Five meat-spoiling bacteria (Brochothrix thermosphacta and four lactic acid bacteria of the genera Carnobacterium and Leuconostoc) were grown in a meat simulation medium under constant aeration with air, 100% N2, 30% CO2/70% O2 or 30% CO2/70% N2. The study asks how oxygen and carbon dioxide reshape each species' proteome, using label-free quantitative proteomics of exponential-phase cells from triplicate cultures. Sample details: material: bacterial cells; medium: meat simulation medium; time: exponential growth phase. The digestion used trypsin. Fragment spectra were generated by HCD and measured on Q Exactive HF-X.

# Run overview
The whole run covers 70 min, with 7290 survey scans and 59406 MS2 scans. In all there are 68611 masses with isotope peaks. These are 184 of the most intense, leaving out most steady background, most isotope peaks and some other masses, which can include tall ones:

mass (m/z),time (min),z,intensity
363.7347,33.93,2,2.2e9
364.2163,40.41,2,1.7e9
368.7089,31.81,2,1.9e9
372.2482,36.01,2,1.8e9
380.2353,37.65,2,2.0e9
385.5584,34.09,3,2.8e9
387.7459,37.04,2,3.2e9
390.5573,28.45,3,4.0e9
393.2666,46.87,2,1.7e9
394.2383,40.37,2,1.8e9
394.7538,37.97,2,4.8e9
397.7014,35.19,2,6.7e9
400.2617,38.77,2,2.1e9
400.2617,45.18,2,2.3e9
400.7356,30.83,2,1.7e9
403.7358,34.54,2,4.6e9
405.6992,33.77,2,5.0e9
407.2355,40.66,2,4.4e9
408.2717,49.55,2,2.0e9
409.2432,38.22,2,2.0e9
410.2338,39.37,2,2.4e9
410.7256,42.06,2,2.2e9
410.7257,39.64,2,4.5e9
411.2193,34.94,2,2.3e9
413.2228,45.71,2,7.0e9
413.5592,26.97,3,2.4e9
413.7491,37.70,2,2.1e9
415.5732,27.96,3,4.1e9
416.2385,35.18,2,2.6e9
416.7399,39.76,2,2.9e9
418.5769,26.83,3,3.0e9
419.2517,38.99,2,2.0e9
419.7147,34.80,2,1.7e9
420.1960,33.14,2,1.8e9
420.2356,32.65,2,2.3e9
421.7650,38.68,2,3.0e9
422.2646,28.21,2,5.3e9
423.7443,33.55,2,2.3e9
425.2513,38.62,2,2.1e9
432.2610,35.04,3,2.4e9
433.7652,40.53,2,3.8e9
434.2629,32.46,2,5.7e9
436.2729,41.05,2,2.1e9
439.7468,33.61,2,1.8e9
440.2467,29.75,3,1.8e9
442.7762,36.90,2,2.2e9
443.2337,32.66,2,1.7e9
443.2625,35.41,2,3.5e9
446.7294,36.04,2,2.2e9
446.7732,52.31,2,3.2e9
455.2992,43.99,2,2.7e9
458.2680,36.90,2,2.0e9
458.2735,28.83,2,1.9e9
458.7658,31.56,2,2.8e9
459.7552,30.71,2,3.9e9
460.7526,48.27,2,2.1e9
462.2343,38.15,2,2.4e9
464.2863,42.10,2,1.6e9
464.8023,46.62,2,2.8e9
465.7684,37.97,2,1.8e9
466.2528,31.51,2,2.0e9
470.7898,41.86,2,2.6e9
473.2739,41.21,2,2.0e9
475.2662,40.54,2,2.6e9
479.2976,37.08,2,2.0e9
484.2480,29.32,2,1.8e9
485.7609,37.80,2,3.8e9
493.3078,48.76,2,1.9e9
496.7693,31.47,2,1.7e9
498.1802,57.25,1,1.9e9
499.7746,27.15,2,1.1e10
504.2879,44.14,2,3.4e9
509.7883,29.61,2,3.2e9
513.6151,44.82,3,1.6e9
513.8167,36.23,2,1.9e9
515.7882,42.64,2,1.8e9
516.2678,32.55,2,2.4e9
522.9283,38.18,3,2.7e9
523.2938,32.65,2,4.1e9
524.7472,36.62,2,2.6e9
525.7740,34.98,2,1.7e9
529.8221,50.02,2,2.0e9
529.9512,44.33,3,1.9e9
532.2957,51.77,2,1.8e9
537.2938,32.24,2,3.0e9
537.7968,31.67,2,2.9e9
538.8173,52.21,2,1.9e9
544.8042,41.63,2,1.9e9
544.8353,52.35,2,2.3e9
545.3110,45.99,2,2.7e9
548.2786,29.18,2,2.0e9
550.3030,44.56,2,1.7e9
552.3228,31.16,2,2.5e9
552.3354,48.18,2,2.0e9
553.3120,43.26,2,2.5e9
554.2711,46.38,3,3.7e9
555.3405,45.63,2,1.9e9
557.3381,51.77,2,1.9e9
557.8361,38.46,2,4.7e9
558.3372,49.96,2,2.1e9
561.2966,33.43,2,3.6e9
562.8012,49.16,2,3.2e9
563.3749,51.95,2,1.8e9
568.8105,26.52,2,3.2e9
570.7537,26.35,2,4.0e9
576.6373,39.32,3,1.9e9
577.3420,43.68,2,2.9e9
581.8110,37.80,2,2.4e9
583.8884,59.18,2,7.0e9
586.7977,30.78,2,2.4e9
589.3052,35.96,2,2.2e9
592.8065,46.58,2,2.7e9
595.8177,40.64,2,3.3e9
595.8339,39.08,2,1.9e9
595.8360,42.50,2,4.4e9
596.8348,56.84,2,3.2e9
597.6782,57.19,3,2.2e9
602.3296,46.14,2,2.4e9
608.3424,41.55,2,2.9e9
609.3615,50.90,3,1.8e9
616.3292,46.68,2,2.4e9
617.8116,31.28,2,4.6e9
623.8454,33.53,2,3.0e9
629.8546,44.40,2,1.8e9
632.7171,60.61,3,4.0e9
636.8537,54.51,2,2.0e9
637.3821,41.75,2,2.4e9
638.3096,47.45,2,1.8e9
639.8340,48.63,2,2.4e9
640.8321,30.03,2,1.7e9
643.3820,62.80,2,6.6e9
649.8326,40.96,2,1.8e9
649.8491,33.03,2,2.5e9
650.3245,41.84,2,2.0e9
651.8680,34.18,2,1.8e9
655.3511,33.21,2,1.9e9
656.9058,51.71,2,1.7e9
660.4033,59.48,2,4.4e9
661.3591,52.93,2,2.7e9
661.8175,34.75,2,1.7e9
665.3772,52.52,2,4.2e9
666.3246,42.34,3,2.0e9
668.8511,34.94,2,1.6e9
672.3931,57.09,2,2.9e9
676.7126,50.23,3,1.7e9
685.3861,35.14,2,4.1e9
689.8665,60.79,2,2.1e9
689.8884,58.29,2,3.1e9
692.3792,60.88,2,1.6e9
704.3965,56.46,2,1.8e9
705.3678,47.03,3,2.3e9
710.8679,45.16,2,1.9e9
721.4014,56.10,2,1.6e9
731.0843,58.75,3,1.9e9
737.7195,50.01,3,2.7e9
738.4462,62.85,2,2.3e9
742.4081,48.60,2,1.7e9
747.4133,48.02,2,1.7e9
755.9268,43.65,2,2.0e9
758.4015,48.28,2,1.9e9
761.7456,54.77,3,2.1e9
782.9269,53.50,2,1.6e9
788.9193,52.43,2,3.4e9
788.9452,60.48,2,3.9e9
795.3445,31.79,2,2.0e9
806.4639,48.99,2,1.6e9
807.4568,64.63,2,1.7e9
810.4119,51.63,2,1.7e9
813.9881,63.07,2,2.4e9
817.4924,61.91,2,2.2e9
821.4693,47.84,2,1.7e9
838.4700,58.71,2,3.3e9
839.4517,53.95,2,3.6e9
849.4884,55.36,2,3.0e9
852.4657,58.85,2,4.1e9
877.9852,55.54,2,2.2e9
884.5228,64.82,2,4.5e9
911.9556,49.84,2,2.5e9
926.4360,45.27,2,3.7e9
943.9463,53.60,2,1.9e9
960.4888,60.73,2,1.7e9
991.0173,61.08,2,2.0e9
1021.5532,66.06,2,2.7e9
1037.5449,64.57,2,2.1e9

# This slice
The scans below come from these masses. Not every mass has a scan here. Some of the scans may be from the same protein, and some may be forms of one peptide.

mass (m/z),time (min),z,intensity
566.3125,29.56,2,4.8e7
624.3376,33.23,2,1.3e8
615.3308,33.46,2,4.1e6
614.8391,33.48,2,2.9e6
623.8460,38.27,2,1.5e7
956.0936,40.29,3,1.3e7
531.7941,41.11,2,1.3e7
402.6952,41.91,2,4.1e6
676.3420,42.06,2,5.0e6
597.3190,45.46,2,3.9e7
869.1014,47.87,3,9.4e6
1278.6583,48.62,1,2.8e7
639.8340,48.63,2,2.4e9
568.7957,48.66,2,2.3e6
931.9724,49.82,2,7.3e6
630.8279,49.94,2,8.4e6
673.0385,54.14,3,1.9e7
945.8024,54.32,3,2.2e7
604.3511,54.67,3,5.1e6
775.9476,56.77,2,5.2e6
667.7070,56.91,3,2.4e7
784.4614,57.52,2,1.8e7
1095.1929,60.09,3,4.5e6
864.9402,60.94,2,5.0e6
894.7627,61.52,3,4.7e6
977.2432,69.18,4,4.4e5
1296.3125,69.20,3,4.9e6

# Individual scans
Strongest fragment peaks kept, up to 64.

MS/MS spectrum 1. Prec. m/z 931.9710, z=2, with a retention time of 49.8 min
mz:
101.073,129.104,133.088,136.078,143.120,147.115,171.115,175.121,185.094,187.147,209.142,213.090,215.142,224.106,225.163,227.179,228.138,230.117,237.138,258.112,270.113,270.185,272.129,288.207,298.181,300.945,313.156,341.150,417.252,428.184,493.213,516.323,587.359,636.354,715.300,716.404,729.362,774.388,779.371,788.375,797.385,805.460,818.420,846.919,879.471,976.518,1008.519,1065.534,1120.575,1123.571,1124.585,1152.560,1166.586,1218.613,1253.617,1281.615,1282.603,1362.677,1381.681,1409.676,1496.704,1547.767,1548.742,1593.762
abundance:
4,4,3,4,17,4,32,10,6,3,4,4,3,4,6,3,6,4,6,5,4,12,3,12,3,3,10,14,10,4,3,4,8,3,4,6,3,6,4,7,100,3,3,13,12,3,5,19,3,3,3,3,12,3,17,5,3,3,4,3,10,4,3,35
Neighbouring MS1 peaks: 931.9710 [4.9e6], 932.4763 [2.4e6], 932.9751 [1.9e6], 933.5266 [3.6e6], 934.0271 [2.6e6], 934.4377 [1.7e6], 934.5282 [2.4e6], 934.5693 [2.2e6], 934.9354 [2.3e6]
Matched peaks: 175.121 y1, 288.207 y2, 417.252 y3, 516.323 y4, 587.359 y5, 716.404 y6, 879.471 y7, 1008.519 y8, 1065.534 y9, 1166.586 y10, 1253.617 y11, 1381.681 y13, 1496.704 y14, 1593.762 y15, 797.385 y15++, 846.919 y16++, 171.115 b2, 270.185 b3, 788.375 y15-H2O++, 143.120 a2, 185.094 internal-PS(+27.99)-CO, 213.090 internal-PS(+27.99), 270.113 internal-PS(+27.99)G, 341.150 internal-PS(+27.99)GA, 428.184 internal-PS(+27.99)GAS, 136.078 Imm-Y
Peptide: GIVPS(+27.99)GASTGEYEAVELR (0.75) or GIVPSGAS(+27.99)TGEYEAVELR (0.15)
Positional isomers that this scan does not fully resolve.
Protein: Enolase (eno, A0A1D2K5L8)

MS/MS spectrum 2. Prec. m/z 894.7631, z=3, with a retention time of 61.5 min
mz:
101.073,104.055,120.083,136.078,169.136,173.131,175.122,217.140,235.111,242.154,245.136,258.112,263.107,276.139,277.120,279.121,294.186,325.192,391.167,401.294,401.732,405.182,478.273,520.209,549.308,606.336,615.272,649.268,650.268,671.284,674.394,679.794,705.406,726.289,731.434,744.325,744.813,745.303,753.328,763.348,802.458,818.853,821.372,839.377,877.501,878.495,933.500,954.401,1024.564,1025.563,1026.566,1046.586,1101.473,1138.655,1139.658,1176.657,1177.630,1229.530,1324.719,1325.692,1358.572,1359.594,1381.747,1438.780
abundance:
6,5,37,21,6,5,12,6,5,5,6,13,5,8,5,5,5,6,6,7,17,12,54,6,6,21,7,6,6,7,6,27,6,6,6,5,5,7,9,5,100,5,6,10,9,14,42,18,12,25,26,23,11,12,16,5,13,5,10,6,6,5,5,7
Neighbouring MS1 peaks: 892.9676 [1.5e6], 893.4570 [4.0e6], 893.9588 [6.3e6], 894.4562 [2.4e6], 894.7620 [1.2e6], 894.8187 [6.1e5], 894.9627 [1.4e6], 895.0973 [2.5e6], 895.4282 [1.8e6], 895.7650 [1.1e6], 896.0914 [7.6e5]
Matched peaks: 294.186 y2, 478.273 y4, 549.308 y5, 606.336 y6, 705.406 y7, 802.458 y8, 401.732 y8++, 933.500 y9, 1046.586 y10, 1177.630 y11, 263.107 b6++, 726.289 b8, 839.377 b9, 954.401 b10, 1101.473 b11, 1229.530 b12, 615.272 b12++, 1358.572 b13, 679.794 b13++, 753.328 b14++, 818.853 b15++, 821.372 b9-H2O, 671.284 b13-NH3++, 744.325 b14-H2O++, 744.813 b14-NH3++, 217.140 internal-MI-CO, 235.111 internal-SF, 245.136 internal-MI, 258.112 internal-QE, 276.139 internal-FQ, 277.120 internal-EF, 279.121 internal-FM, 325.192 internal-PVGA, 391.167 internal-DFQ, 405.182 internal-FQE, 520.209 internal-DFQE, 101.073 Imm-Q, 104.055 Imm-M, 120.083 Imm-F
Peptide: GGSHADNSIDFQEFMIMPVGAPSFK (0.99)
Protein: Enolase (eno, A0A1D2K5L8)

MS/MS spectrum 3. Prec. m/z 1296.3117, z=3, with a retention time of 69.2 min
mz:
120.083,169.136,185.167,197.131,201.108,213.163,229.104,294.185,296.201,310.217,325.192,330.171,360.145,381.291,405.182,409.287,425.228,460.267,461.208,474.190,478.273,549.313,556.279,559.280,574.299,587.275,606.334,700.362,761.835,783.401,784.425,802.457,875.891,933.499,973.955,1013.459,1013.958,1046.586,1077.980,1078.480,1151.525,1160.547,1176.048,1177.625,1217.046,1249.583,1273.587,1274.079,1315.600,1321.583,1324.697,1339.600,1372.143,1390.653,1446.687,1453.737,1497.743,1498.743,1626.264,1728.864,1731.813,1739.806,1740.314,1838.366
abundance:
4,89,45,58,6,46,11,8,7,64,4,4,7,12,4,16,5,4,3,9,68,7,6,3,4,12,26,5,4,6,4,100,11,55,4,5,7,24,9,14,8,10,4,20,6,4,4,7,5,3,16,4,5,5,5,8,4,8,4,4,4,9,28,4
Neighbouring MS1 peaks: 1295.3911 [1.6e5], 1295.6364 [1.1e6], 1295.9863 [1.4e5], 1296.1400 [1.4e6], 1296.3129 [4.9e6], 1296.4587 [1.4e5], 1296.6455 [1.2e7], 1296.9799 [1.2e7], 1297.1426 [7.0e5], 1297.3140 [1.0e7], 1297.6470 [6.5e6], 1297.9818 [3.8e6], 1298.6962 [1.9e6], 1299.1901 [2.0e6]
Matched peaks: 294.185 y2, 478.273 y4, 549.313 y5, 606.334 y6, 802.457 y8, 933.499 y9, 1046.586 y10, 1177.625 y11, 1324.697 y12, 1453.737 y13, 1728.864 y15, 1446.687 y27++, 213.163 b2, 310.217 b3, 409.287 b4, 185.167 a2, 381.291 a4, 169.136 internal-PV-CO, 197.131 internal-PV, 201.108 internal-PM-CO, 229.104 internal-PM, 325.192 internal-PVGA, 360.145 internal-PMM, 405.182 internal-FQE, 425.228 internal-PVPM, 474.190 internal-PMMN, 587.275 internal-PMMNI, 700.362 internal-PMMNII, 120.083 Imm-F
Peptide: VLPVPMMNIINGGSHADN(-17.03)SIDFQEFMIMPVGAPSFK (0.15) or VLPVPMMNIIN(-17.03)GGSHADNSIDFQEFMIMPVGAPSFK (0.15)
Positional isomers that this scan does not fully resolve.
Protein: Enolase (eno, A0A1D2K5L8), if the peptide is right

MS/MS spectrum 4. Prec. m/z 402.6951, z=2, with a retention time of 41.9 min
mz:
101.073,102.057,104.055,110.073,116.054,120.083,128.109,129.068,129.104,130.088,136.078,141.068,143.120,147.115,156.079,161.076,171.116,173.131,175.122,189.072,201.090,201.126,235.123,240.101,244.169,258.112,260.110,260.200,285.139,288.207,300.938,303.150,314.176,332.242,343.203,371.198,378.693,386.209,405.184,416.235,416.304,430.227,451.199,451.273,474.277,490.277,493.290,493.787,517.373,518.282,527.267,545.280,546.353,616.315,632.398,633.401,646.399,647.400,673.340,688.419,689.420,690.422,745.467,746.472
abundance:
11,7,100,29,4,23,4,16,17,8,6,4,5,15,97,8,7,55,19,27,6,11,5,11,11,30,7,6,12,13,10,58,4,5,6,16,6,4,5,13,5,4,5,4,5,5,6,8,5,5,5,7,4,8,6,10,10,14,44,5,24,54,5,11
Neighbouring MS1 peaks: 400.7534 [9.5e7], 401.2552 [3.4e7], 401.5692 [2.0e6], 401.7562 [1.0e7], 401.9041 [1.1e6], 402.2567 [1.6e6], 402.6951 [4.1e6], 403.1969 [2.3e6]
Matched peaks: 156.079 y1, 303.150 y2, 416.235 y3, 545.280 y4, 616.315 y5, 673.340 y6, 189.072 b2, 260.110 b3, 285.139 y2-H2O, 527.267 y4-H2O, 161.076 a2, 101.073 internal-GA-CO, 129.068 internal-GA, 201.090 internal-AE, 240.101 internal-GAE-H2O, 258.112 internal-GAE, 314.176 internal-AEI, 371.198 internal-GAEI, 102.057 Imm-E, 104.055 Imm-M, 110.073 Imm-H, 120.083 Imm-F
Peptide: MGAEIFH (0.99)
Protein: Enolase (eno, A0A1D2K5L8)

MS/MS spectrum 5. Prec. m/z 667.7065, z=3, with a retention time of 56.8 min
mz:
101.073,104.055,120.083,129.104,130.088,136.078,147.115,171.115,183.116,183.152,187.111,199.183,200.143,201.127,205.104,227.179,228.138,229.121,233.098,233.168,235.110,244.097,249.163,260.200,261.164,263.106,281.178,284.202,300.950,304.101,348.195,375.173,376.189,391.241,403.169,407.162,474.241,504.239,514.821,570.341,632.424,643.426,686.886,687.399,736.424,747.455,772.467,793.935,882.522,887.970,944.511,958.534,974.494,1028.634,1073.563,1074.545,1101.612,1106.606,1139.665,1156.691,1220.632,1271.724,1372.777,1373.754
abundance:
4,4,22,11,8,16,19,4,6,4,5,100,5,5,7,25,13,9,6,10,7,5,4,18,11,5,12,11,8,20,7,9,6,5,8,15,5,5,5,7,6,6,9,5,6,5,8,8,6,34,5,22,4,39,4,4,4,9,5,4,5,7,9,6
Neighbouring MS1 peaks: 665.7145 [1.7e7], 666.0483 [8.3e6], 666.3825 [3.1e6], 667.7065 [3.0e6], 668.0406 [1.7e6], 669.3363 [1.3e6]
Matched peaks: 147.115 y1, 260.200 y2, 391.241 y3, 632.424 y5, 747.455 y6, 1028.634 y9, 514.821 y9++, 1156.691 y10, 1271.724 y11, 1372.777 y12, 686.886 y12++, 736.424 y13++, 793.935 y14++, 887.970 y16++, 944.511 y17++, 227.179 b2, 284.202 b3, 129.104 y1-H2O, 130.088 y1-NH3, 1139.665 y10-NH3, 570.341 y10-NH3++, 199.183 a2, 171.115 internal-IG, 183.116 internal-VT-H2O, 201.127 internal-VT, 229.121 internal-LD, 244.097 internal-DQ, 304.101 internal-GMD, 403.169 internal-GMDV, 101.073 Imm-Q, 104.055 Imm-M
Peptide: IIGMDVTDQPALDKLMIK (0.99)
Protein: Enolase (eno, A0A1D2K5L8)

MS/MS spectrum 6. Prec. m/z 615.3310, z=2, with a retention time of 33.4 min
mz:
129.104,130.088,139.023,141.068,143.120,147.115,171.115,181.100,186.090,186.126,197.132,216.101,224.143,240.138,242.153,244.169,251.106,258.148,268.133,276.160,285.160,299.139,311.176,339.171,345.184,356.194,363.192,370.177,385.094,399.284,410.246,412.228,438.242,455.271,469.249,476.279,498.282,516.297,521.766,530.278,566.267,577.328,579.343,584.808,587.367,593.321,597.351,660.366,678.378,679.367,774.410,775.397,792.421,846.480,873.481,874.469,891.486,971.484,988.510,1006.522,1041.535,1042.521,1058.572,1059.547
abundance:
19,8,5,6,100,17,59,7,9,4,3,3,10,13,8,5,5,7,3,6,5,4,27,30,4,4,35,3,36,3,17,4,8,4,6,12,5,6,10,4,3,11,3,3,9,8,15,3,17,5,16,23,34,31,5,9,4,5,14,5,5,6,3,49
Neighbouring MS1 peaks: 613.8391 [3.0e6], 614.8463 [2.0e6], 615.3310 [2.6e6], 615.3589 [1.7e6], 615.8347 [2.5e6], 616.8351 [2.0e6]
Matched peaks: 147.115 y1, 276.160 y2, 363.192 y3, 476.279 y4, 577.328 y5, 678.378 y6, 792.421 y7, 891.486 y8, 988.510 y9, 1059.547 y10, 530.278 y10++, 171.115 b2, 242.153 b3, 339.171 b4, 438.242 b5, 129.104 y1-H2O, 130.088 y1-NH3, 258.148 y2-H2O, 345.184 y3-H2O, 660.366 y6-H2O, 774.410 y7-H2O, 775.397 y7-NH3, 873.481 y8-H2O, 874.469 y8-NH3, 971.484 y9-NH3, 1041.535 y10-H2O, 1042.521 y10-NH3, 521.766 y10-NH3++, 224.143 b3-H2O, 143.120 a2, 311.176 a4, 410.246 a5, 216.101 internal-NT, 268.133 internal-VAN(-17.03)
Peptide: AVAN(-17.03)VNTTISEK (0.75)
Protein: Enolase (eno, A0A1D2K5L8), if the peptide is right

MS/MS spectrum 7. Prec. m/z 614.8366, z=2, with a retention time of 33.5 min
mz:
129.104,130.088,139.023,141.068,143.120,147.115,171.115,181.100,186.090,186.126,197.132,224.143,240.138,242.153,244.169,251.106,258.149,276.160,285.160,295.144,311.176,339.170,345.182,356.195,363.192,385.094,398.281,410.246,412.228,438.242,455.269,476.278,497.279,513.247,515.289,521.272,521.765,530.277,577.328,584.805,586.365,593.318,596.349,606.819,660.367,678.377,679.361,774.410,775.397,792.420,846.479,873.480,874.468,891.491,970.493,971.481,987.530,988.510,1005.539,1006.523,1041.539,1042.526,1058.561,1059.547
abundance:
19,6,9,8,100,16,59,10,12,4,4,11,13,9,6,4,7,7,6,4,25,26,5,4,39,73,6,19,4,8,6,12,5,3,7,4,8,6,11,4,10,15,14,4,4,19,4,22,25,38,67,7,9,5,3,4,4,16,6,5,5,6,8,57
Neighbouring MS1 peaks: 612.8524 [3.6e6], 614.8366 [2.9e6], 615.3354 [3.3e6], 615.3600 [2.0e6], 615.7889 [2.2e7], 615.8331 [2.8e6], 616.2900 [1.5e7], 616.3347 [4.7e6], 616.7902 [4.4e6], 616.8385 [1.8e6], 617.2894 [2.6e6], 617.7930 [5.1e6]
Matched peaks: 147.115 y1, 276.160 y2, 363.192 y3, 476.278 y4, 577.328 y5, 660.367 y6, 774.410 y7, 873.480 y8, 987.530 y9, 1058.561 y10, 171.115 b2, 242.153 b3, 356.195 b4, 455.269 b5, 129.104 y1-H2O, 130.088 y1-NH3, 258.149 y2-H2O, 345.182 y3-H2O, 970.493 y9-NH3, 1041.539 y10-NH3, 521.272 y10-NH3++, 224.143 b3-H2O, 339.170 b4-NH3, 438.242 b5-NH3, 143.120 a2, 186.090 internal-AN, 285.160 internal-VAN
Peptide: AVANVNT(-18.01)TISEK (0.30)
Protein: Enolase (eno, A0A1D2K5L8), if the peptide is right

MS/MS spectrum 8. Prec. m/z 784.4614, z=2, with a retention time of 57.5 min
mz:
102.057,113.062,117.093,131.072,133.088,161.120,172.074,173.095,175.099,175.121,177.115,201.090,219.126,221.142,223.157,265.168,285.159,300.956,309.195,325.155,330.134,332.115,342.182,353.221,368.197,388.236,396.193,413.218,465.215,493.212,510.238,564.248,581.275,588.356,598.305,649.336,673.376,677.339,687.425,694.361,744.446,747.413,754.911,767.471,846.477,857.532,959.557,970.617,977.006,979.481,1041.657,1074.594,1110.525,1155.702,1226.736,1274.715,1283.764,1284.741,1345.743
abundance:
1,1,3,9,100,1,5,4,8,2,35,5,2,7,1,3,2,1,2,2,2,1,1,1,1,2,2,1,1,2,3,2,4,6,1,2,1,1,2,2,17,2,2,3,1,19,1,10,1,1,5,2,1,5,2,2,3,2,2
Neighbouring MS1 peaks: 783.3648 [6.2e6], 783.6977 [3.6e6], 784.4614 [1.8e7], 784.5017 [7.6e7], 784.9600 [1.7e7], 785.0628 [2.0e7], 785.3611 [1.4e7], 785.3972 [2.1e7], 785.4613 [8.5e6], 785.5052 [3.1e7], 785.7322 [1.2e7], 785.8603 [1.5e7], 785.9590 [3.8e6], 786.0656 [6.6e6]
Matched peaks: 175.121 y1, 388.236 y4, 588.356 y6, 687.425 y7, 744.446 y8, 857.532 y9, 970.617 y10, 1041.657 y11, 1155.702 y12, 1226.736 y13, 1283.764 y14, 172.074 b2, 285.159 b3, 342.182 b4, 413.218 b5, 598.305 b7, 325.155 b4-NH3, 396.193 b5-NH3, 510.238 b6-NH3, 581.275 b7-NH3, 694.361 b8-NH3
Peptide: GNLGANAILGVSIAAAR (0.98)
Protein: Enolase (eno, A0A1D2K5L8)

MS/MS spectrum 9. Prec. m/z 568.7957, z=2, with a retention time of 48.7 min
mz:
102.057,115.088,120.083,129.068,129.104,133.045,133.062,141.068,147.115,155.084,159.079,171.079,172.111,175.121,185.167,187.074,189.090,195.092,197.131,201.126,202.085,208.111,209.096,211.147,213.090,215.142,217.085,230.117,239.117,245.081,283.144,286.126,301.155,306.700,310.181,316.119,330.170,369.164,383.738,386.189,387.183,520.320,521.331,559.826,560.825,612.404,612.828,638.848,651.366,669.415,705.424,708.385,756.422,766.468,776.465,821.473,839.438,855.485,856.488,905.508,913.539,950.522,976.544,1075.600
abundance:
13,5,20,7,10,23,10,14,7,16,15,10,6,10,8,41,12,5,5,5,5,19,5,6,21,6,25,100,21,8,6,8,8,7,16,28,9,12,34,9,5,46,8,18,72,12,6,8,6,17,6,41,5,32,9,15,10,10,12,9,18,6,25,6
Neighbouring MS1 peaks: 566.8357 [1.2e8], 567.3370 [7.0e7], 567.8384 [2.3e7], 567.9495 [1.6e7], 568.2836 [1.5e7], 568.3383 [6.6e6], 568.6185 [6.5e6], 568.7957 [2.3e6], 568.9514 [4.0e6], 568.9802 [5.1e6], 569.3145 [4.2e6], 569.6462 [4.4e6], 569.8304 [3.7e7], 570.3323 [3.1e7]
Matched peaks: 147.115 y1, 310.181 y2, 520.320 y4, 651.366 y5, 708.385 y6, 821.473 y7, 950.522 y8, 187.074 b2, 316.119 b3, 129.104 y1-H2O, 159.079 a2, 286.126 internal-GMP, 102.057 Imm-E
Peptide: ADELGMPLYK (0.99)
Protein: Enolase (eno, A0A1D2K5L8)

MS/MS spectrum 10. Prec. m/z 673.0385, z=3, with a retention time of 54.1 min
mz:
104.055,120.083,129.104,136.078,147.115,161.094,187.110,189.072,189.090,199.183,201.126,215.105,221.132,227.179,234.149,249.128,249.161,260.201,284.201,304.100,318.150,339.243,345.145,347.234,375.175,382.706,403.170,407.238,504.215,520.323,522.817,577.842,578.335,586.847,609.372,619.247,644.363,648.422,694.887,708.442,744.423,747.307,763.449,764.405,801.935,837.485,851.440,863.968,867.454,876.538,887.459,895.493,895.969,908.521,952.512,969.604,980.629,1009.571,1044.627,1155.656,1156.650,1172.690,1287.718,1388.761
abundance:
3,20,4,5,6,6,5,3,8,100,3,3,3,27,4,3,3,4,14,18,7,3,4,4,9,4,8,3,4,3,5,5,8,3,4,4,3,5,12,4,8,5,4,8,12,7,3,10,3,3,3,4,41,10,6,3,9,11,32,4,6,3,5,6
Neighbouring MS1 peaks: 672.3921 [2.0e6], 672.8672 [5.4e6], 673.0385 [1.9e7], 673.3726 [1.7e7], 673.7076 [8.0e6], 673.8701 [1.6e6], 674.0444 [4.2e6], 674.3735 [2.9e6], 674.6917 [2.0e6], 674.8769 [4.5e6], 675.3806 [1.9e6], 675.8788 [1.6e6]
Compared with scan 5, the neutral mass is about 16.00 Da heavier. Shared peaks include scan 5's b2, b3, y1 and y2. Moved by the same mass, divided by the ion's charge: scan 5's y3 to 407.238, y5 to 648.422, y6 to 763.449, y9 to 1044.627, y9++ to 522.817.
Matched peaks: 147.115 y1, 260.201 y2, 407.238 y3, 520.323 y4, 648.422 y5, 763.449 y6, 876.538 y7, 1044.627 y9, 522.817 y9++, 1172.690 y10, 586.847 y10++, 1287.718 y11, 644.363 y11++, 1388.761 y12, 694.887 y12++, 744.423 y13++, 801.935 y14++, 867.454 y15++, 895.969 y16++, 952.512 y17++, 227.179 b2, 284.201 b3, 129.104 y1-H2O, 980.629 y9-CH4SO, 1155.656 y10-NH3, 577.842 y10-H2O++, 578.335 y10-NH3++, 863.968 y16-CH4SO++, 887.459 y16-NH3++, 199.183 a2, 187.110 internal-DV-CO, 189.072 internal-GM, 201.126 internal-VT, 215.105 internal-DV, 304.100 internal-GMD, 345.145 internal-TDQ, 403.170 internal-GMDV, 104.055 Imm-M
Peptide: IIGMDVTDQPALDKLM(+15.99)IK (0.99)
Protein: Enolase (eno, A0A1D2K5L8)

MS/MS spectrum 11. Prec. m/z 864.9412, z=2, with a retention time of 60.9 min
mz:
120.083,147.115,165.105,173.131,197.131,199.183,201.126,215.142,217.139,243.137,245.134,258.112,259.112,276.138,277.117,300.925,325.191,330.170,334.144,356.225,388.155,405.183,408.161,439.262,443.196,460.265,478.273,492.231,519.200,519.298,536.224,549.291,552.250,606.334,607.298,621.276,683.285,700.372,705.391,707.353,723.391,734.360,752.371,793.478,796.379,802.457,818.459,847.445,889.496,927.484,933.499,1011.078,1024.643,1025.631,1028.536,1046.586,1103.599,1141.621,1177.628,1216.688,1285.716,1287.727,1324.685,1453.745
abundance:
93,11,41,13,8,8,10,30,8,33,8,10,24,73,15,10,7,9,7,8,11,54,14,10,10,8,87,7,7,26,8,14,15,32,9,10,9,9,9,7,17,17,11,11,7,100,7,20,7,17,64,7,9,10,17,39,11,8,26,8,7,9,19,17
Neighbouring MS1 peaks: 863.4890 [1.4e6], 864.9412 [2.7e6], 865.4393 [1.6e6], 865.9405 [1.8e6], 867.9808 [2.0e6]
Against scan 2, the neutral mass is about 953.40 Da lighter. Shared peaks include scan 2's y4, y6, y8, y9, y10 and y11. Moved by the same mass: that scan's b12 to 276.138 (b2 here), b13 to 405.183 (b3 here).
Matched peaks: 147.115 y1, 478.273 y4, 606.334 y6, 802.457 y8, 933.499 y9, 1046.586 y10, 1177.628 y11, 1453.745 y13, 276.138 b2, 405.183 b3, 552.250 b4, 796.379 b6, 460.265 y4-H2O, 259.112 b2-NH3, 388.155 b3-NH3, 197.131 internal-PV, 217.139 internal-MI-CO, 245.134 internal-MI, 258.112 internal-QE, 325.191 internal-PVGA, 408.161 internal-EFM, 536.224 internal-QEFM, 120.083 Imm-F
Peptide: FQEFMIMPVGAPSFK (0.99)
Protein: Enolase (eno, A0A1D2K5L8)

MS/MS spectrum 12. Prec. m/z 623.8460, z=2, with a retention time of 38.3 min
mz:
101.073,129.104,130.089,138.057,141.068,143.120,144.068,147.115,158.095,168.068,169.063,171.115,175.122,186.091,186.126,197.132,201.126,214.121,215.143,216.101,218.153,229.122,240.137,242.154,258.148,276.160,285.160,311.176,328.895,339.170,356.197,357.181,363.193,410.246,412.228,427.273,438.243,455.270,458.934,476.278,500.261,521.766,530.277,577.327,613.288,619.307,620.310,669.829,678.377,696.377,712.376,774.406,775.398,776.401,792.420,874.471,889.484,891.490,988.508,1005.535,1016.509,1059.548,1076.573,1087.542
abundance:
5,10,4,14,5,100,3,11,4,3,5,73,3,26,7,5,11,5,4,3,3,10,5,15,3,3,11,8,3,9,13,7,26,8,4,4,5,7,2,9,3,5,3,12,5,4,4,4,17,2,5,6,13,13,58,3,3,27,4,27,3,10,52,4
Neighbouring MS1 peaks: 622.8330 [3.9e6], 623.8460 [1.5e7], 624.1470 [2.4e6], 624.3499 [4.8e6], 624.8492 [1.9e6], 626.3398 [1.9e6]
Matched peaks: 147.115 y1, 276.160 y2, 363.193 y3, 476.278 y4, 577.327 y5, 678.377 y6, 792.420 y7, 891.490 y8, 1005.535 y9, 1076.573 y10, 171.115 b2, 242.154 b3, 356.197 b4, 455.270 b5, 129.104 y1-H2O, 130.089 y1-NH3, 258.148 y2-H2O, 774.406 y7-H2O, 775.398 y7-NH3, 874.471 y8-NH3, 988.508 y9-NH3, 1059.548 y10-NH3, 530.277 y10-NH3++, 339.170 b4-NH3, 438.243 b5-NH3, 143.120 a2, 427.273 a5, 158.095 internal-AN-CO, 186.091 internal-AN, 186.126 internal-NV-CO, 197.132 internal-TI-H2O, 201.126 internal-IS, 214.121 internal-NV, 215.143 internal-TI, 216.101 internal-NT, 285.160 internal-VAN
Peptide: AVANVNTTISEK (0.99)
Protein: Enolase (eno, A0A1D2K5L8)

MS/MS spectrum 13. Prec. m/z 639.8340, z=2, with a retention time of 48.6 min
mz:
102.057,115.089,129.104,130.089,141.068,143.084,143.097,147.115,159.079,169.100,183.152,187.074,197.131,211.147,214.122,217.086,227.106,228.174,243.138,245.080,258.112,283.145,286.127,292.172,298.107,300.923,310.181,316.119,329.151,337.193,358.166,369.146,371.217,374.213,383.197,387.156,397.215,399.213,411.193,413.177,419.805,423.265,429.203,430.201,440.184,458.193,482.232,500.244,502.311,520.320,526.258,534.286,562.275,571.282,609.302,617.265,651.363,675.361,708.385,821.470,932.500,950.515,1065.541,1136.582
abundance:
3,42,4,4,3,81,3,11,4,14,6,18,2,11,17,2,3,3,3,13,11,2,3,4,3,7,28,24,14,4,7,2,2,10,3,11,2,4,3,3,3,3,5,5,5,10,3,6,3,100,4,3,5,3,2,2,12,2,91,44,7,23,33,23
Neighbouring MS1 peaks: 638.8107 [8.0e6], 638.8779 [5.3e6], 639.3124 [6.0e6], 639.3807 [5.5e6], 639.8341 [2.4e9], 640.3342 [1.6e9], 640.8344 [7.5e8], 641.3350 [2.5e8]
Against scan 9, this peptide measures about 142.08 Da heavier. Recurring here: scan 9's y1, y2, y4, y5, y6, y7 and y8. Shifted by that mass: that scan's b2 to 329.151 (b4 here), b3 to 458.193 (b5 here).
Matched peaks: 147.115 y1, 310.181 y2, 423.265 y3, 520.320 y4, 651.363 y5, 708.385 y6, 821.470 y7, 950.515 y8, 1065.541 y9, 1136.582 y10, 143.084 b2, 214.122 b3, 329.151 b4, 458.193 b5, 571.282 b6, 129.104 y1-H2O, 130.089 y1-NH3, 292.172 y2-H2O, 502.311 y4-H2O, 932.500 y8-H2O, 440.184 b5-H2O, 115.089 a2, 430.201 a5, 159.079 internal-AD-CO, 183.152 internal-PL-CO, 187.074 internal-AD, 211.147 internal-PL, 217.086 internal-DE-CO, 243.138 internal-EL, 245.080 internal-DE, 258.112 internal-AAD, 286.127 internal-GMP, 298.107 internal-ADE-H2O, 316.119 internal-ADE, 358.166 internal-DEL, 374.213 internal-PLY, 387.156 internal-AADE, 399.213 internal-LGMP, 429.203 internal-ADEL, 102.057 Imm-E
Peptide: AAADELGMPLYK (0.99)
Protein: Enolase (eno, A0A1D2K5L8)

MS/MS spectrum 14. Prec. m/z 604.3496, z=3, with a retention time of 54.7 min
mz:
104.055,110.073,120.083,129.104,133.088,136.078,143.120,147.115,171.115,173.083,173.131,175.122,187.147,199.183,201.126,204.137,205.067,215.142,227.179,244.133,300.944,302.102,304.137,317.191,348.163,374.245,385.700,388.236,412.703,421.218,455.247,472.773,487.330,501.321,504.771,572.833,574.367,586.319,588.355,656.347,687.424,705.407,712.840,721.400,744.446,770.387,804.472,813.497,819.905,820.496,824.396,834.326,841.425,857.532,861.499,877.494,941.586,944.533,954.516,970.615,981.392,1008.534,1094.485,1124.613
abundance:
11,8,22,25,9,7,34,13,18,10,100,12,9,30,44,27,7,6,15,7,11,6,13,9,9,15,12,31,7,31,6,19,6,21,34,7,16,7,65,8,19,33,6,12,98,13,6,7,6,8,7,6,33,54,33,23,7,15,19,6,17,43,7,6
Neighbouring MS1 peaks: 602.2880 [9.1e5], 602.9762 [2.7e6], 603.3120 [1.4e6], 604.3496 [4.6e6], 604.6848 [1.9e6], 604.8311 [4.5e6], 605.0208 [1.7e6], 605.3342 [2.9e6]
Against scan 8, the neutral mass is about 243.12 Da heavier. The peaks in common include that scan's y1, y4, y6, y7, y8, y9 and y10. Shifted by that mass: that scan's b5 to 656.347 (b7 here), b7 to 841.425 (b9 here).
Matched peaks: 175.122 y1, 388.236 y4, 501.321 y5, 588.355 y6, 687.424 y7, 744.446 y8, 857.532 y9, 970.615 y10, 244.133 b2, 656.347 b7, 770.387 b8, 385.700 b8++, 841.425 b9, 421.218 b9++, 954.516 b10, 1124.613 b12, 824.396 b9-NH3, 412.703 b9-NH3++
Peptide: N(+0.98)KGNLGANAILGVSIAAAR (0.90) or NKGN(+0.98)LGANAILGVSIAAAR (0.10)
Positional isomers that this scan does not fully resolve.
Protein: Enolase (eno, A0A1D2K5L8)

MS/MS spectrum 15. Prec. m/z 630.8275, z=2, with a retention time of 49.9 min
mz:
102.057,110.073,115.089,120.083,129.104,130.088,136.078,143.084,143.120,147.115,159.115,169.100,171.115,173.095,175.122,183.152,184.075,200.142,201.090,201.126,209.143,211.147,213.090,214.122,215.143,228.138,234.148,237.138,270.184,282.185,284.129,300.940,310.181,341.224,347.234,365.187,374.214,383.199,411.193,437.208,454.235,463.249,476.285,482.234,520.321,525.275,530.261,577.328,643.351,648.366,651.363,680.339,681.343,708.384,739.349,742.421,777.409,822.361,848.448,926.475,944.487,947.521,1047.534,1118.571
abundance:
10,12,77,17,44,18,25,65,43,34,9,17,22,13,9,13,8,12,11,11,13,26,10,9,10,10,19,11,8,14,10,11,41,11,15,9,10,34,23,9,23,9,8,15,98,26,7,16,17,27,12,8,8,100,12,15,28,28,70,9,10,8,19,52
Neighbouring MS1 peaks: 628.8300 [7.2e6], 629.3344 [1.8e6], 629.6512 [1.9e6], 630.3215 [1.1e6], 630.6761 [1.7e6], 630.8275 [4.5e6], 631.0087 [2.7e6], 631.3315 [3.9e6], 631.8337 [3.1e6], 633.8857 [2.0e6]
Against scan 13, the neutral mass is about 18.01 Da lighter. Shared peaks include that scan's b2, b3, y1, y2, y4, y5 and y6. Shifted by that mass: that scan's y9 to 1047.534, y10 to 1118.571.
Matched peaks: 147.115 y1, 310.181 y2, 520.321 y4, 651.363 y5, 708.384 y6, 1047.534 y9, 1118.571 y10, 143.084 b2, 214.122 b3, 129.104 y1-H2O, 130.088 y1-NH3, 115.089 a2, 374.214 internal-PLY, 411.193 internal-AD(-18.01)EL, 102.057 Imm-E, 136.078 Imm-Y
Peptide: AAAD(-18.01)ELGMPLYK (0.60) or AAADE(-18.01)LGMPLYK (0.25)
Positional isomers that this scan does not fully resolve.
Protein: Enolase (eno, A0A1D2K5L8)

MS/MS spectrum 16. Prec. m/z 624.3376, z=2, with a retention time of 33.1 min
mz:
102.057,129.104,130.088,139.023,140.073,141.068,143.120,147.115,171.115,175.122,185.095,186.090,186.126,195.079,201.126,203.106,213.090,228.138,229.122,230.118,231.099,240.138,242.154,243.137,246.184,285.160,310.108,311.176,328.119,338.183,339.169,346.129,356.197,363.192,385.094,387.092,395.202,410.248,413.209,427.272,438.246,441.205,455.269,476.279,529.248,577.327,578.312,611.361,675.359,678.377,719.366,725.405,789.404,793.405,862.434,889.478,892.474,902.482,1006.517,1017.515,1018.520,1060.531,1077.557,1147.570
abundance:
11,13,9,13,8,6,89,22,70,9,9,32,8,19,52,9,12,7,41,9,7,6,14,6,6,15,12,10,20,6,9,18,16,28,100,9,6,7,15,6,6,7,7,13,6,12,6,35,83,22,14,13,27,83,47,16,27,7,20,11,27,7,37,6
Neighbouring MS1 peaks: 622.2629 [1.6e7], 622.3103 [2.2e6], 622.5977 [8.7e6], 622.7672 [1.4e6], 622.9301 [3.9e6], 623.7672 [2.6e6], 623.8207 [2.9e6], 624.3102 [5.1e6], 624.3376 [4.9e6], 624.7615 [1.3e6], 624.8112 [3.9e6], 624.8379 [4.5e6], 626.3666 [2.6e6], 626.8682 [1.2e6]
Against scan 12, the neutral mass is about 0.98 Da heavier. Shared peaks include that scan's b3, b4, b5, y1, y3, y4, y5 and y6. Moved by the same mass: that scan's y7 to 793.405, y8 to 892.474, y9 to 1006.517, y10 to 1077.557.
Matched peaks: 147.115 y1, 363.192 y3, 476.279 y4, 577.327 y5, 678.377 y6, 793.405 y7, 892.474 y8, 1006.517 y9, 1077.557 y10, 171.115 b2, 242.154 b3, 356.197 b4, 455.269 b5, 129.104 y1-H2O, 130.088 y1-NH3, 1060.531 y10-NH3, 338.183 b4-H2O, 339.169 b4-NH3, 143.120 a2, 427.272 a5, 285.160 internal-VAN, 102.057 Imm-E
Peptide: AVANVN(+0.98)TTISEK (0.99)
Protein: Enolase (eno, A0A1D2K5L8)

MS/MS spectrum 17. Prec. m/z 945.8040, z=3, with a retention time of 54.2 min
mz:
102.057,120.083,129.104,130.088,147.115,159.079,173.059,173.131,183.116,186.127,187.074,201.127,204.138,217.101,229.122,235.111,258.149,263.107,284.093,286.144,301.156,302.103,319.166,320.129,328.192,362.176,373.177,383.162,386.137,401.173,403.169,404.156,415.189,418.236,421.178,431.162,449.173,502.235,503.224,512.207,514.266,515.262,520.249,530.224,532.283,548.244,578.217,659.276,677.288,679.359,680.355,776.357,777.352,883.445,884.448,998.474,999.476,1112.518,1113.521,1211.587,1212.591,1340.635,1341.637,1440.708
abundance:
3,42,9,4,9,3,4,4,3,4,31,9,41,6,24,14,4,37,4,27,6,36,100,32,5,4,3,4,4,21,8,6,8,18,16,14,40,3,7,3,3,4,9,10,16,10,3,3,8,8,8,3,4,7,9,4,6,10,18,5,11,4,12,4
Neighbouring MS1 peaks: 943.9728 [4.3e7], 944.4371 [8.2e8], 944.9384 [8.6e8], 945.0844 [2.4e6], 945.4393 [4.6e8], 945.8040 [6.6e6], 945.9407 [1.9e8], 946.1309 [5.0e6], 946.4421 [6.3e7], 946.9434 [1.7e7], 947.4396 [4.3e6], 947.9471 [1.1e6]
Matched peaks: none made
Peptide: none found

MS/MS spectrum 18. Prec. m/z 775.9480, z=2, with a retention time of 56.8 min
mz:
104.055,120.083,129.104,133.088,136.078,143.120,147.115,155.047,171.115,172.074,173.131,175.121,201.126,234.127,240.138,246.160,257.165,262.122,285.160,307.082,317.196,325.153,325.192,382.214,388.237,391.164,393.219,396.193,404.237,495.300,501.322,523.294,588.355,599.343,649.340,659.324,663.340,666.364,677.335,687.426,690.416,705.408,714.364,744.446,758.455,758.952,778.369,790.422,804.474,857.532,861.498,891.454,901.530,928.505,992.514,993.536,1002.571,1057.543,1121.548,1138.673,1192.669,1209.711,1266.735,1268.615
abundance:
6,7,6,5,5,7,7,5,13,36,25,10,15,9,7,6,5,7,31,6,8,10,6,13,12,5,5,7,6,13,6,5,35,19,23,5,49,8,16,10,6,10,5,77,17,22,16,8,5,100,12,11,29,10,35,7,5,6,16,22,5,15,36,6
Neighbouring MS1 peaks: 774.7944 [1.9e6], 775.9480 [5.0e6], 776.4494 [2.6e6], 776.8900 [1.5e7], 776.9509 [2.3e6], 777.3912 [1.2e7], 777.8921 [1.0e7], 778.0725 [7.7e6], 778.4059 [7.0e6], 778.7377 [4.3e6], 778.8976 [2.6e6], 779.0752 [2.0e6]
Compared with scan 8, the neutral mass is about 17.03 Da lighter. Recurring here: scan 8's b2, b3, y1, y4, y6, y7, y8 and y9. Shifted by that mass: that scan's y12 to 1138.673, y13 to 1209.711, y14 to 1266.735.
Matched peaks: 175.121 y1, 246.160 y2, 317.196 y3, 388.237 y4, 501.322 y5, 588.355 y6, 687.426 y7, 744.446 y8, 857.532 y9, 1138.673 y12, 1209.711 y13, 1266.735 y14, 690.416 y15++, 172.074 b2, 285.160 b3, 155.047 b2-NH3, 325.153 b4-NH3, 396.193 b5-NH3, 677.335 b8-NH3, 790.422 b9-NH3, 257.165 a3, 143.120 internal-LG-CO, 171.115 internal-LG, 173.131 internal-SI-CO, 201.126 internal-SI
Peptide: GNLGAN(-17.03)AILGVSIAAAR (0.70)
Protein: Enolase (eno, A0A1D2K5L8), if the peptide is right

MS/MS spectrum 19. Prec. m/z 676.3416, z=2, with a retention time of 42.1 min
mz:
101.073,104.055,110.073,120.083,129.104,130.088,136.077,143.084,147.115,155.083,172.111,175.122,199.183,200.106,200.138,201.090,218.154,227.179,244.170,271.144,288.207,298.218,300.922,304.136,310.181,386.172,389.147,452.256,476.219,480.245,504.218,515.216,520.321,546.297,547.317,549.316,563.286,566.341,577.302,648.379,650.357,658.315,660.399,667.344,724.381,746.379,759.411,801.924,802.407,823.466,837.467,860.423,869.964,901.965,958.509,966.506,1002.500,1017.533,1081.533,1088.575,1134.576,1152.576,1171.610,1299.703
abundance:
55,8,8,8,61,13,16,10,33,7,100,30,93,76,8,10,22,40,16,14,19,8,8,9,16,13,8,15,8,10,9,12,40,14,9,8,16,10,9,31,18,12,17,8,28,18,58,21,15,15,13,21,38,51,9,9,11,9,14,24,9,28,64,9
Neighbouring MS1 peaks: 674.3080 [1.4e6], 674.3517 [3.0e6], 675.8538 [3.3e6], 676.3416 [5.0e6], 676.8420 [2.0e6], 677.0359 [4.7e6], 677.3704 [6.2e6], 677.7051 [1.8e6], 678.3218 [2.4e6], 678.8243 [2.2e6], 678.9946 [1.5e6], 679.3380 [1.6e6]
Relative to scan 13, this peptide measures about 73.02 Da heavier. Recurring here: that scan's y1, y2 and y4. Shifted by that mass: scan 13's y5 to 724.381 (y6 here).
Matched peaks: 147.115 y1, 310.181 y2, 520.321 y4, 724.381 y6, 837.467 y7, 966.506 y8, 1081.533 y9, 1152.576 y10, 200.106 b2, 271.144 b3, 386.172 b4, 515.216 b5, 129.104 y1-H2O, 130.088 y1-NH3, 1017.533 y9-CH4SO, 1088.575 y10-CH4SO, 1134.576 y10-H2O, 101.073 a1, 172.111 a2, 104.055 Imm-M, 136.077 Imm-Y
Peptide: (+57.02)-AAADELGM(+15.99)PLYK (0.70)
Protein: Enolase (eno, A0A1D2K5L8), if the peptide is right

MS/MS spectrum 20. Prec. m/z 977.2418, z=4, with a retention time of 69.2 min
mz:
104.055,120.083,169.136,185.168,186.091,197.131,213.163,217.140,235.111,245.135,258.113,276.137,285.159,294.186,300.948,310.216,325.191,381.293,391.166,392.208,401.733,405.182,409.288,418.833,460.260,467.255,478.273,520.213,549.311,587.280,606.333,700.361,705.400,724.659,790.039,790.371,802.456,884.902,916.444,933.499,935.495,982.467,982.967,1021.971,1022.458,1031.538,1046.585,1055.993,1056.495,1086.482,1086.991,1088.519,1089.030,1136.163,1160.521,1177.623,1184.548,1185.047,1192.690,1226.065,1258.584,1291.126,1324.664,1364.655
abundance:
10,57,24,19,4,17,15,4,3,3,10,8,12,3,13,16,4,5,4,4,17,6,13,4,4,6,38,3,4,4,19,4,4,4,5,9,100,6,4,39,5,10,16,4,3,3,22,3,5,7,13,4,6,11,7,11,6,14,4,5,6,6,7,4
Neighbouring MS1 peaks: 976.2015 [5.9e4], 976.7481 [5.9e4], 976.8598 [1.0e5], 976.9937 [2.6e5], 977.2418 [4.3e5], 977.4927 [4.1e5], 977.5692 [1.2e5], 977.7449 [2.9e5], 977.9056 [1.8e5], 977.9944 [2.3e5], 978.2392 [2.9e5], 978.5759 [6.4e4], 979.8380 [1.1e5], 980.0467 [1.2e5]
Matched peaks: 294.186 y2, 478.273 y4, 549.311 y5, 606.333 y6, 705.400 y7, 802.456 y8, 401.733 y8++, 933.499 y9, 467.255 y9++, 1046.585 y10, 1177.623 y11, 213.163 b2, 310.216 b3, 409.288 b4, 1031.538 b20++, 1089.030 b21++, 1291.126 b24++, 1364.655 b25++, 460.260 y4-H2O, 185.168 a2, 381.293 a4, 169.136 internal-PV-CO, 197.131 internal-PV, 217.140 internal-MI-CO, 235.111 internal-SF, 245.135 internal-MI, 258.113 internal-QE, 276.137 internal-FQ, 325.191 internal-PVGA, 391.166 internal-DFQ, 392.208 internal-FMI, 405.182 internal-FQE, 520.213 internal-DFQE, 587.280 internal-PMMNI, 700.361 internal-PMMNII, 104.055 Imm-M, 120.083 Imm-F
Peptide: VLPVPMMNIIN(+0.98)GGSHADNSIDFQEFMIMPVGAPSFK at M+1 (0.60) or VLPVPMMN(+0.98)IINGGSHADNSIDFQEFMIMPVGAPSFK at M+1 (0.15) or VLPVPMMNIINGGSHADN(+0.98)SIDFQEFMIMPVGAPSFK at M+1 (0.10)
Protein: Enolase (eno, A0A1D2K5L8)

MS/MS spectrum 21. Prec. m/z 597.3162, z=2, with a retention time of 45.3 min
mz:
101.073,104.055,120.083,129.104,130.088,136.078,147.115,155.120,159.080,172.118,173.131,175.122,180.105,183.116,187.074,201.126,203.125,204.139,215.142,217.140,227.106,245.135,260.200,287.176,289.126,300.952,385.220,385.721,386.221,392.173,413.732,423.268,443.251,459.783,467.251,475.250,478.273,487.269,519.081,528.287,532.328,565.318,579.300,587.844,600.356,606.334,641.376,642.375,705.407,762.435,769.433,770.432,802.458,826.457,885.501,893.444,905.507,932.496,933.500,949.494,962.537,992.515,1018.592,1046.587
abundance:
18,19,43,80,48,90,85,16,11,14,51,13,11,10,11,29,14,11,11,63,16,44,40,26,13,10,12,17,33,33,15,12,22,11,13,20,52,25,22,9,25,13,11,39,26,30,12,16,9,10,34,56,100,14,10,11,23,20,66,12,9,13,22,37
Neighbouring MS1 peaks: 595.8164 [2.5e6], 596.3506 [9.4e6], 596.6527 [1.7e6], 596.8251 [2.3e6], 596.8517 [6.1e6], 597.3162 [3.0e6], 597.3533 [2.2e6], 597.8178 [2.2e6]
Relative to scan 11, this peptide measures about 535.25 Da lighter. The peaks in common include scan 11's y1, y4, y6 and y8.
Matched peaks: 147.115 y1, 478.273 y4, 606.334 y6, 705.407 y7, 802.458 y8, 949.494 y9, 475.250 y9++, 245.135 b2, 392.173 b3, 129.104 y1-H2O, 130.088 y1-NH3, 885.501 y9-CH4SO, 443.251 y9-CH4SO++, 217.140 a2, 565.318 parent-CH4SO++, 104.055 Imm-M, 120.083 Imm-F
Peptide: MIM(+15.99)PVGAPSFK (0.90) or M(+15.99)IMPVGAPSFK (0.05)
Positional isomers that this scan does not fully resolve.
Protein: Enolase (eno, A0A1D2K5L8)

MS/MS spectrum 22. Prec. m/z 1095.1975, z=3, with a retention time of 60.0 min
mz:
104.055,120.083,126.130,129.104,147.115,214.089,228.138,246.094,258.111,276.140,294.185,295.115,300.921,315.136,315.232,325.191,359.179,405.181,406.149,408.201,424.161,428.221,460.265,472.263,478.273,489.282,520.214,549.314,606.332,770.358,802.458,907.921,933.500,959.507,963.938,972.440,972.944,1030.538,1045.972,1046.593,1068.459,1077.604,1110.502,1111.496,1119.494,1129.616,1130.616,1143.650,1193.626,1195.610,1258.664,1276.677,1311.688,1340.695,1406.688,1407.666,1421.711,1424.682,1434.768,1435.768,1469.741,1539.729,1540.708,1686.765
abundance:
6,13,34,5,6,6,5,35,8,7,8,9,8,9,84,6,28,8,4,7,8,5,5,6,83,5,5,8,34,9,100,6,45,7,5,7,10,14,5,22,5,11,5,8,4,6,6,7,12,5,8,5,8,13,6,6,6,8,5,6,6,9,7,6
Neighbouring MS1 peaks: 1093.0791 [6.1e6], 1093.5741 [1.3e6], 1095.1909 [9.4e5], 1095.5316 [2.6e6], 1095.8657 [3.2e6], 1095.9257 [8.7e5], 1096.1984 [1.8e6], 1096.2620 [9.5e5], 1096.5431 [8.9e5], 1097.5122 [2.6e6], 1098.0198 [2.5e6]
Compared with scan 21, this peptide measures about 2089.95 Da heavier. Shared peaks include that scan's y1, y4, y6 and y8.
Matched peaks: 147.115 y1, 294.185 y2, 478.273 y4, 549.314 y5, 606.332 y6, 802.458 y8, 933.500 y9, 1046.593 y10, 1193.626 y11, 1340.695 y12, 1469.741 y13, 246.094 b2, 359.179 b3, 472.263 b4, 1110.502 b11, 1424.682 b14, 1539.729 b15, 770.358 b15++, 1686.765 b16, 907.921 b17++, 972.440 b18++, 1045.972 b19++, 1119.494 b20++, 129.104 y1-H2O, 460.265 y4-H2O, 1129.616 y11-CH4SO, 1406.688 b14-H2O, 1407.666 b14-NH3, 963.938 b18-NH3++, 228.138 internal-NI, 258.111 internal-QE, 276.140 internal-FQ, 295.115 internal-FM(+15.99), 325.191 internal-PVGA, 405.181 internal-FQE, 406.149 internal-EFM(+15.99)-H2O, 408.201 internal-FM(+15.99)I, 424.161 internal-EFM(+15.99), 520.214 internal-DFQE, 104.055 Imm-M, 120.083 Imm-F, 972.944 b18++ iso1, 1130.616 y11-CH4SO iso1
Peptide: MNIINGGSHADNSIDFQEFM(+15.99)IMPVGAPSFK (0.99)
Protein: Enolase (eno, A0A1D2K5L8)

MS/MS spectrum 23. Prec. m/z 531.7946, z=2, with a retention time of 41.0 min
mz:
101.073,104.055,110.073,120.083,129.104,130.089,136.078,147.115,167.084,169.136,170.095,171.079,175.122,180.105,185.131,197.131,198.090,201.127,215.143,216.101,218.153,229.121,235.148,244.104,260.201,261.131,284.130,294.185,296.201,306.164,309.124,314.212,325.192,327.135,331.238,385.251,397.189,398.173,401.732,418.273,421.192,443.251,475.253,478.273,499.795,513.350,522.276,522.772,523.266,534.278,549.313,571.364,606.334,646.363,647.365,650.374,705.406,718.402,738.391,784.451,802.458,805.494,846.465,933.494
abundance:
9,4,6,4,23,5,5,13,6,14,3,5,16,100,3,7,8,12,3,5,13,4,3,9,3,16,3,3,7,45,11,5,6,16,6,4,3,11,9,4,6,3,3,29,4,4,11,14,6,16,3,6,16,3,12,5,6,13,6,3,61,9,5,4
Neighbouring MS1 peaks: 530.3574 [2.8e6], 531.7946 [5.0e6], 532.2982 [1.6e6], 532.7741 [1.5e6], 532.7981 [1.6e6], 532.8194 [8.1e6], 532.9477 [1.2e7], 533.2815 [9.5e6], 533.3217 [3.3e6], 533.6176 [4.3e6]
Relative to scan 21, the neutral mass is about 131.04 Da lighter. Recurring here: that scan's y1, y4, y6, y7, y8 and y9++. Shifted by that mass: scan 21's b3 to 261.131 (b2 here).
Matched peaks: 147.115 y1, 294.185 y2, 478.273 y4, 549.313 y5, 606.334 y6, 705.406 y7, 802.458 y8, 401.732 y8++, 475.253 y9++, 261.131 b2, 129.104 y1-H2O, 130.089 y1-NH3, 784.451 y8-H2O, 443.251 y9-CH4SO++, 197.131 b2-CH4SO, 499.795 parent-CH4SO++, 325.192 internal-PVGA, 104.055 Imm-M, 120.083 Imm-F
Peptide: IM(+15.99)PVGAPSFK (0.99)
Protein: Enolase (eno, A0A1D2K5L8)

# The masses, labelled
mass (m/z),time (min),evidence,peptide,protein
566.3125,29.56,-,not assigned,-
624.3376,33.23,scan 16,AVANVN(+0.98)TTISEK,eno
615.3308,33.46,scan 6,AVAN(-17.03)VNTTISEK (uncertain),"eno, if the peptide is right"
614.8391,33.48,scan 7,AVANVNT(-18.01)TISEK (only a guess),"eno, if the peptide is right"
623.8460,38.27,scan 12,AVANVNTTISEK,eno
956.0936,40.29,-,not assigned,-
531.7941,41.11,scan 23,IM(+15.99)PVGAPSFK,eno
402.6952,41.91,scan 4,MGAEIFH,eno
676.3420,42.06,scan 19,(+57.02)-AAADELGM(+15.99)PLYK (uncertain),"eno, if the peptide is right"
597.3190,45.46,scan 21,MIM(+15.99)PVGAPSFK (site uncertain),eno
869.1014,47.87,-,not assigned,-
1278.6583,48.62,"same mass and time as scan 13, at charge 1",AAADELGMPLYK,eno
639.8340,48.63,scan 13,AAADELGMPLYK,eno
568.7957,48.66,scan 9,ADELGMPLYK,eno
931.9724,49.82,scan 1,GIVPS(+27.99)GASTGEYEAVELR (site uncertain),eno
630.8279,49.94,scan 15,AAAD(-18.01)ELGMPLYK (site uncertain),eno
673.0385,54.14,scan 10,IIGMDVTDQPALDKLM(+15.99)IK,eno
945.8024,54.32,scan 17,not assigned,-
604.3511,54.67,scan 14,N(+0.98)KGNLGANAILGVSIAAAR (site uncertain),eno
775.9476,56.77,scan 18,GNLGAN(-17.03)AILGVSIAAAR (uncertain),"eno, if the peptide is right"
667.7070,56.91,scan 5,IIGMDVTDQPALDKLMIK,eno
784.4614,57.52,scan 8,GNLGANAILGVSIAAAR,eno
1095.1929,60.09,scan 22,MNIINGGSHADNSIDFQEFM(+15.99)IMPVGAPSFK,eno
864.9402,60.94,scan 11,FQEFMIMPVGAPSFK,eno
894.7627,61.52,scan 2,GGSHADNSIDFQEFMIMPVGAPSFK,eno
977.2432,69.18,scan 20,VLPVPMMNIIN(+0.98)GGSHADNSIDFQEFMIMPVGAPSFK at M+1 (uncertain),eno
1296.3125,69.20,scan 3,VLPVPMMNIINGGSHADN(-17.03)SIDFQEFMIMPVGAPSFK (only a guess),"eno, if the peptide is right"

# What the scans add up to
- Scans 1, 2, 4, 5, 8, 9, 10, 11, 12, 13, 14, 15, 16, 20, 21, 22 and 23: 14 peptides of Enolase (eno, A0A1D2K5L8). These scans cover residues 35-52, 67-96, 102-132, 141-176 and 181-187 of its 431 residues. Scans 3, 6, 7, 18 and 19 may belong here too.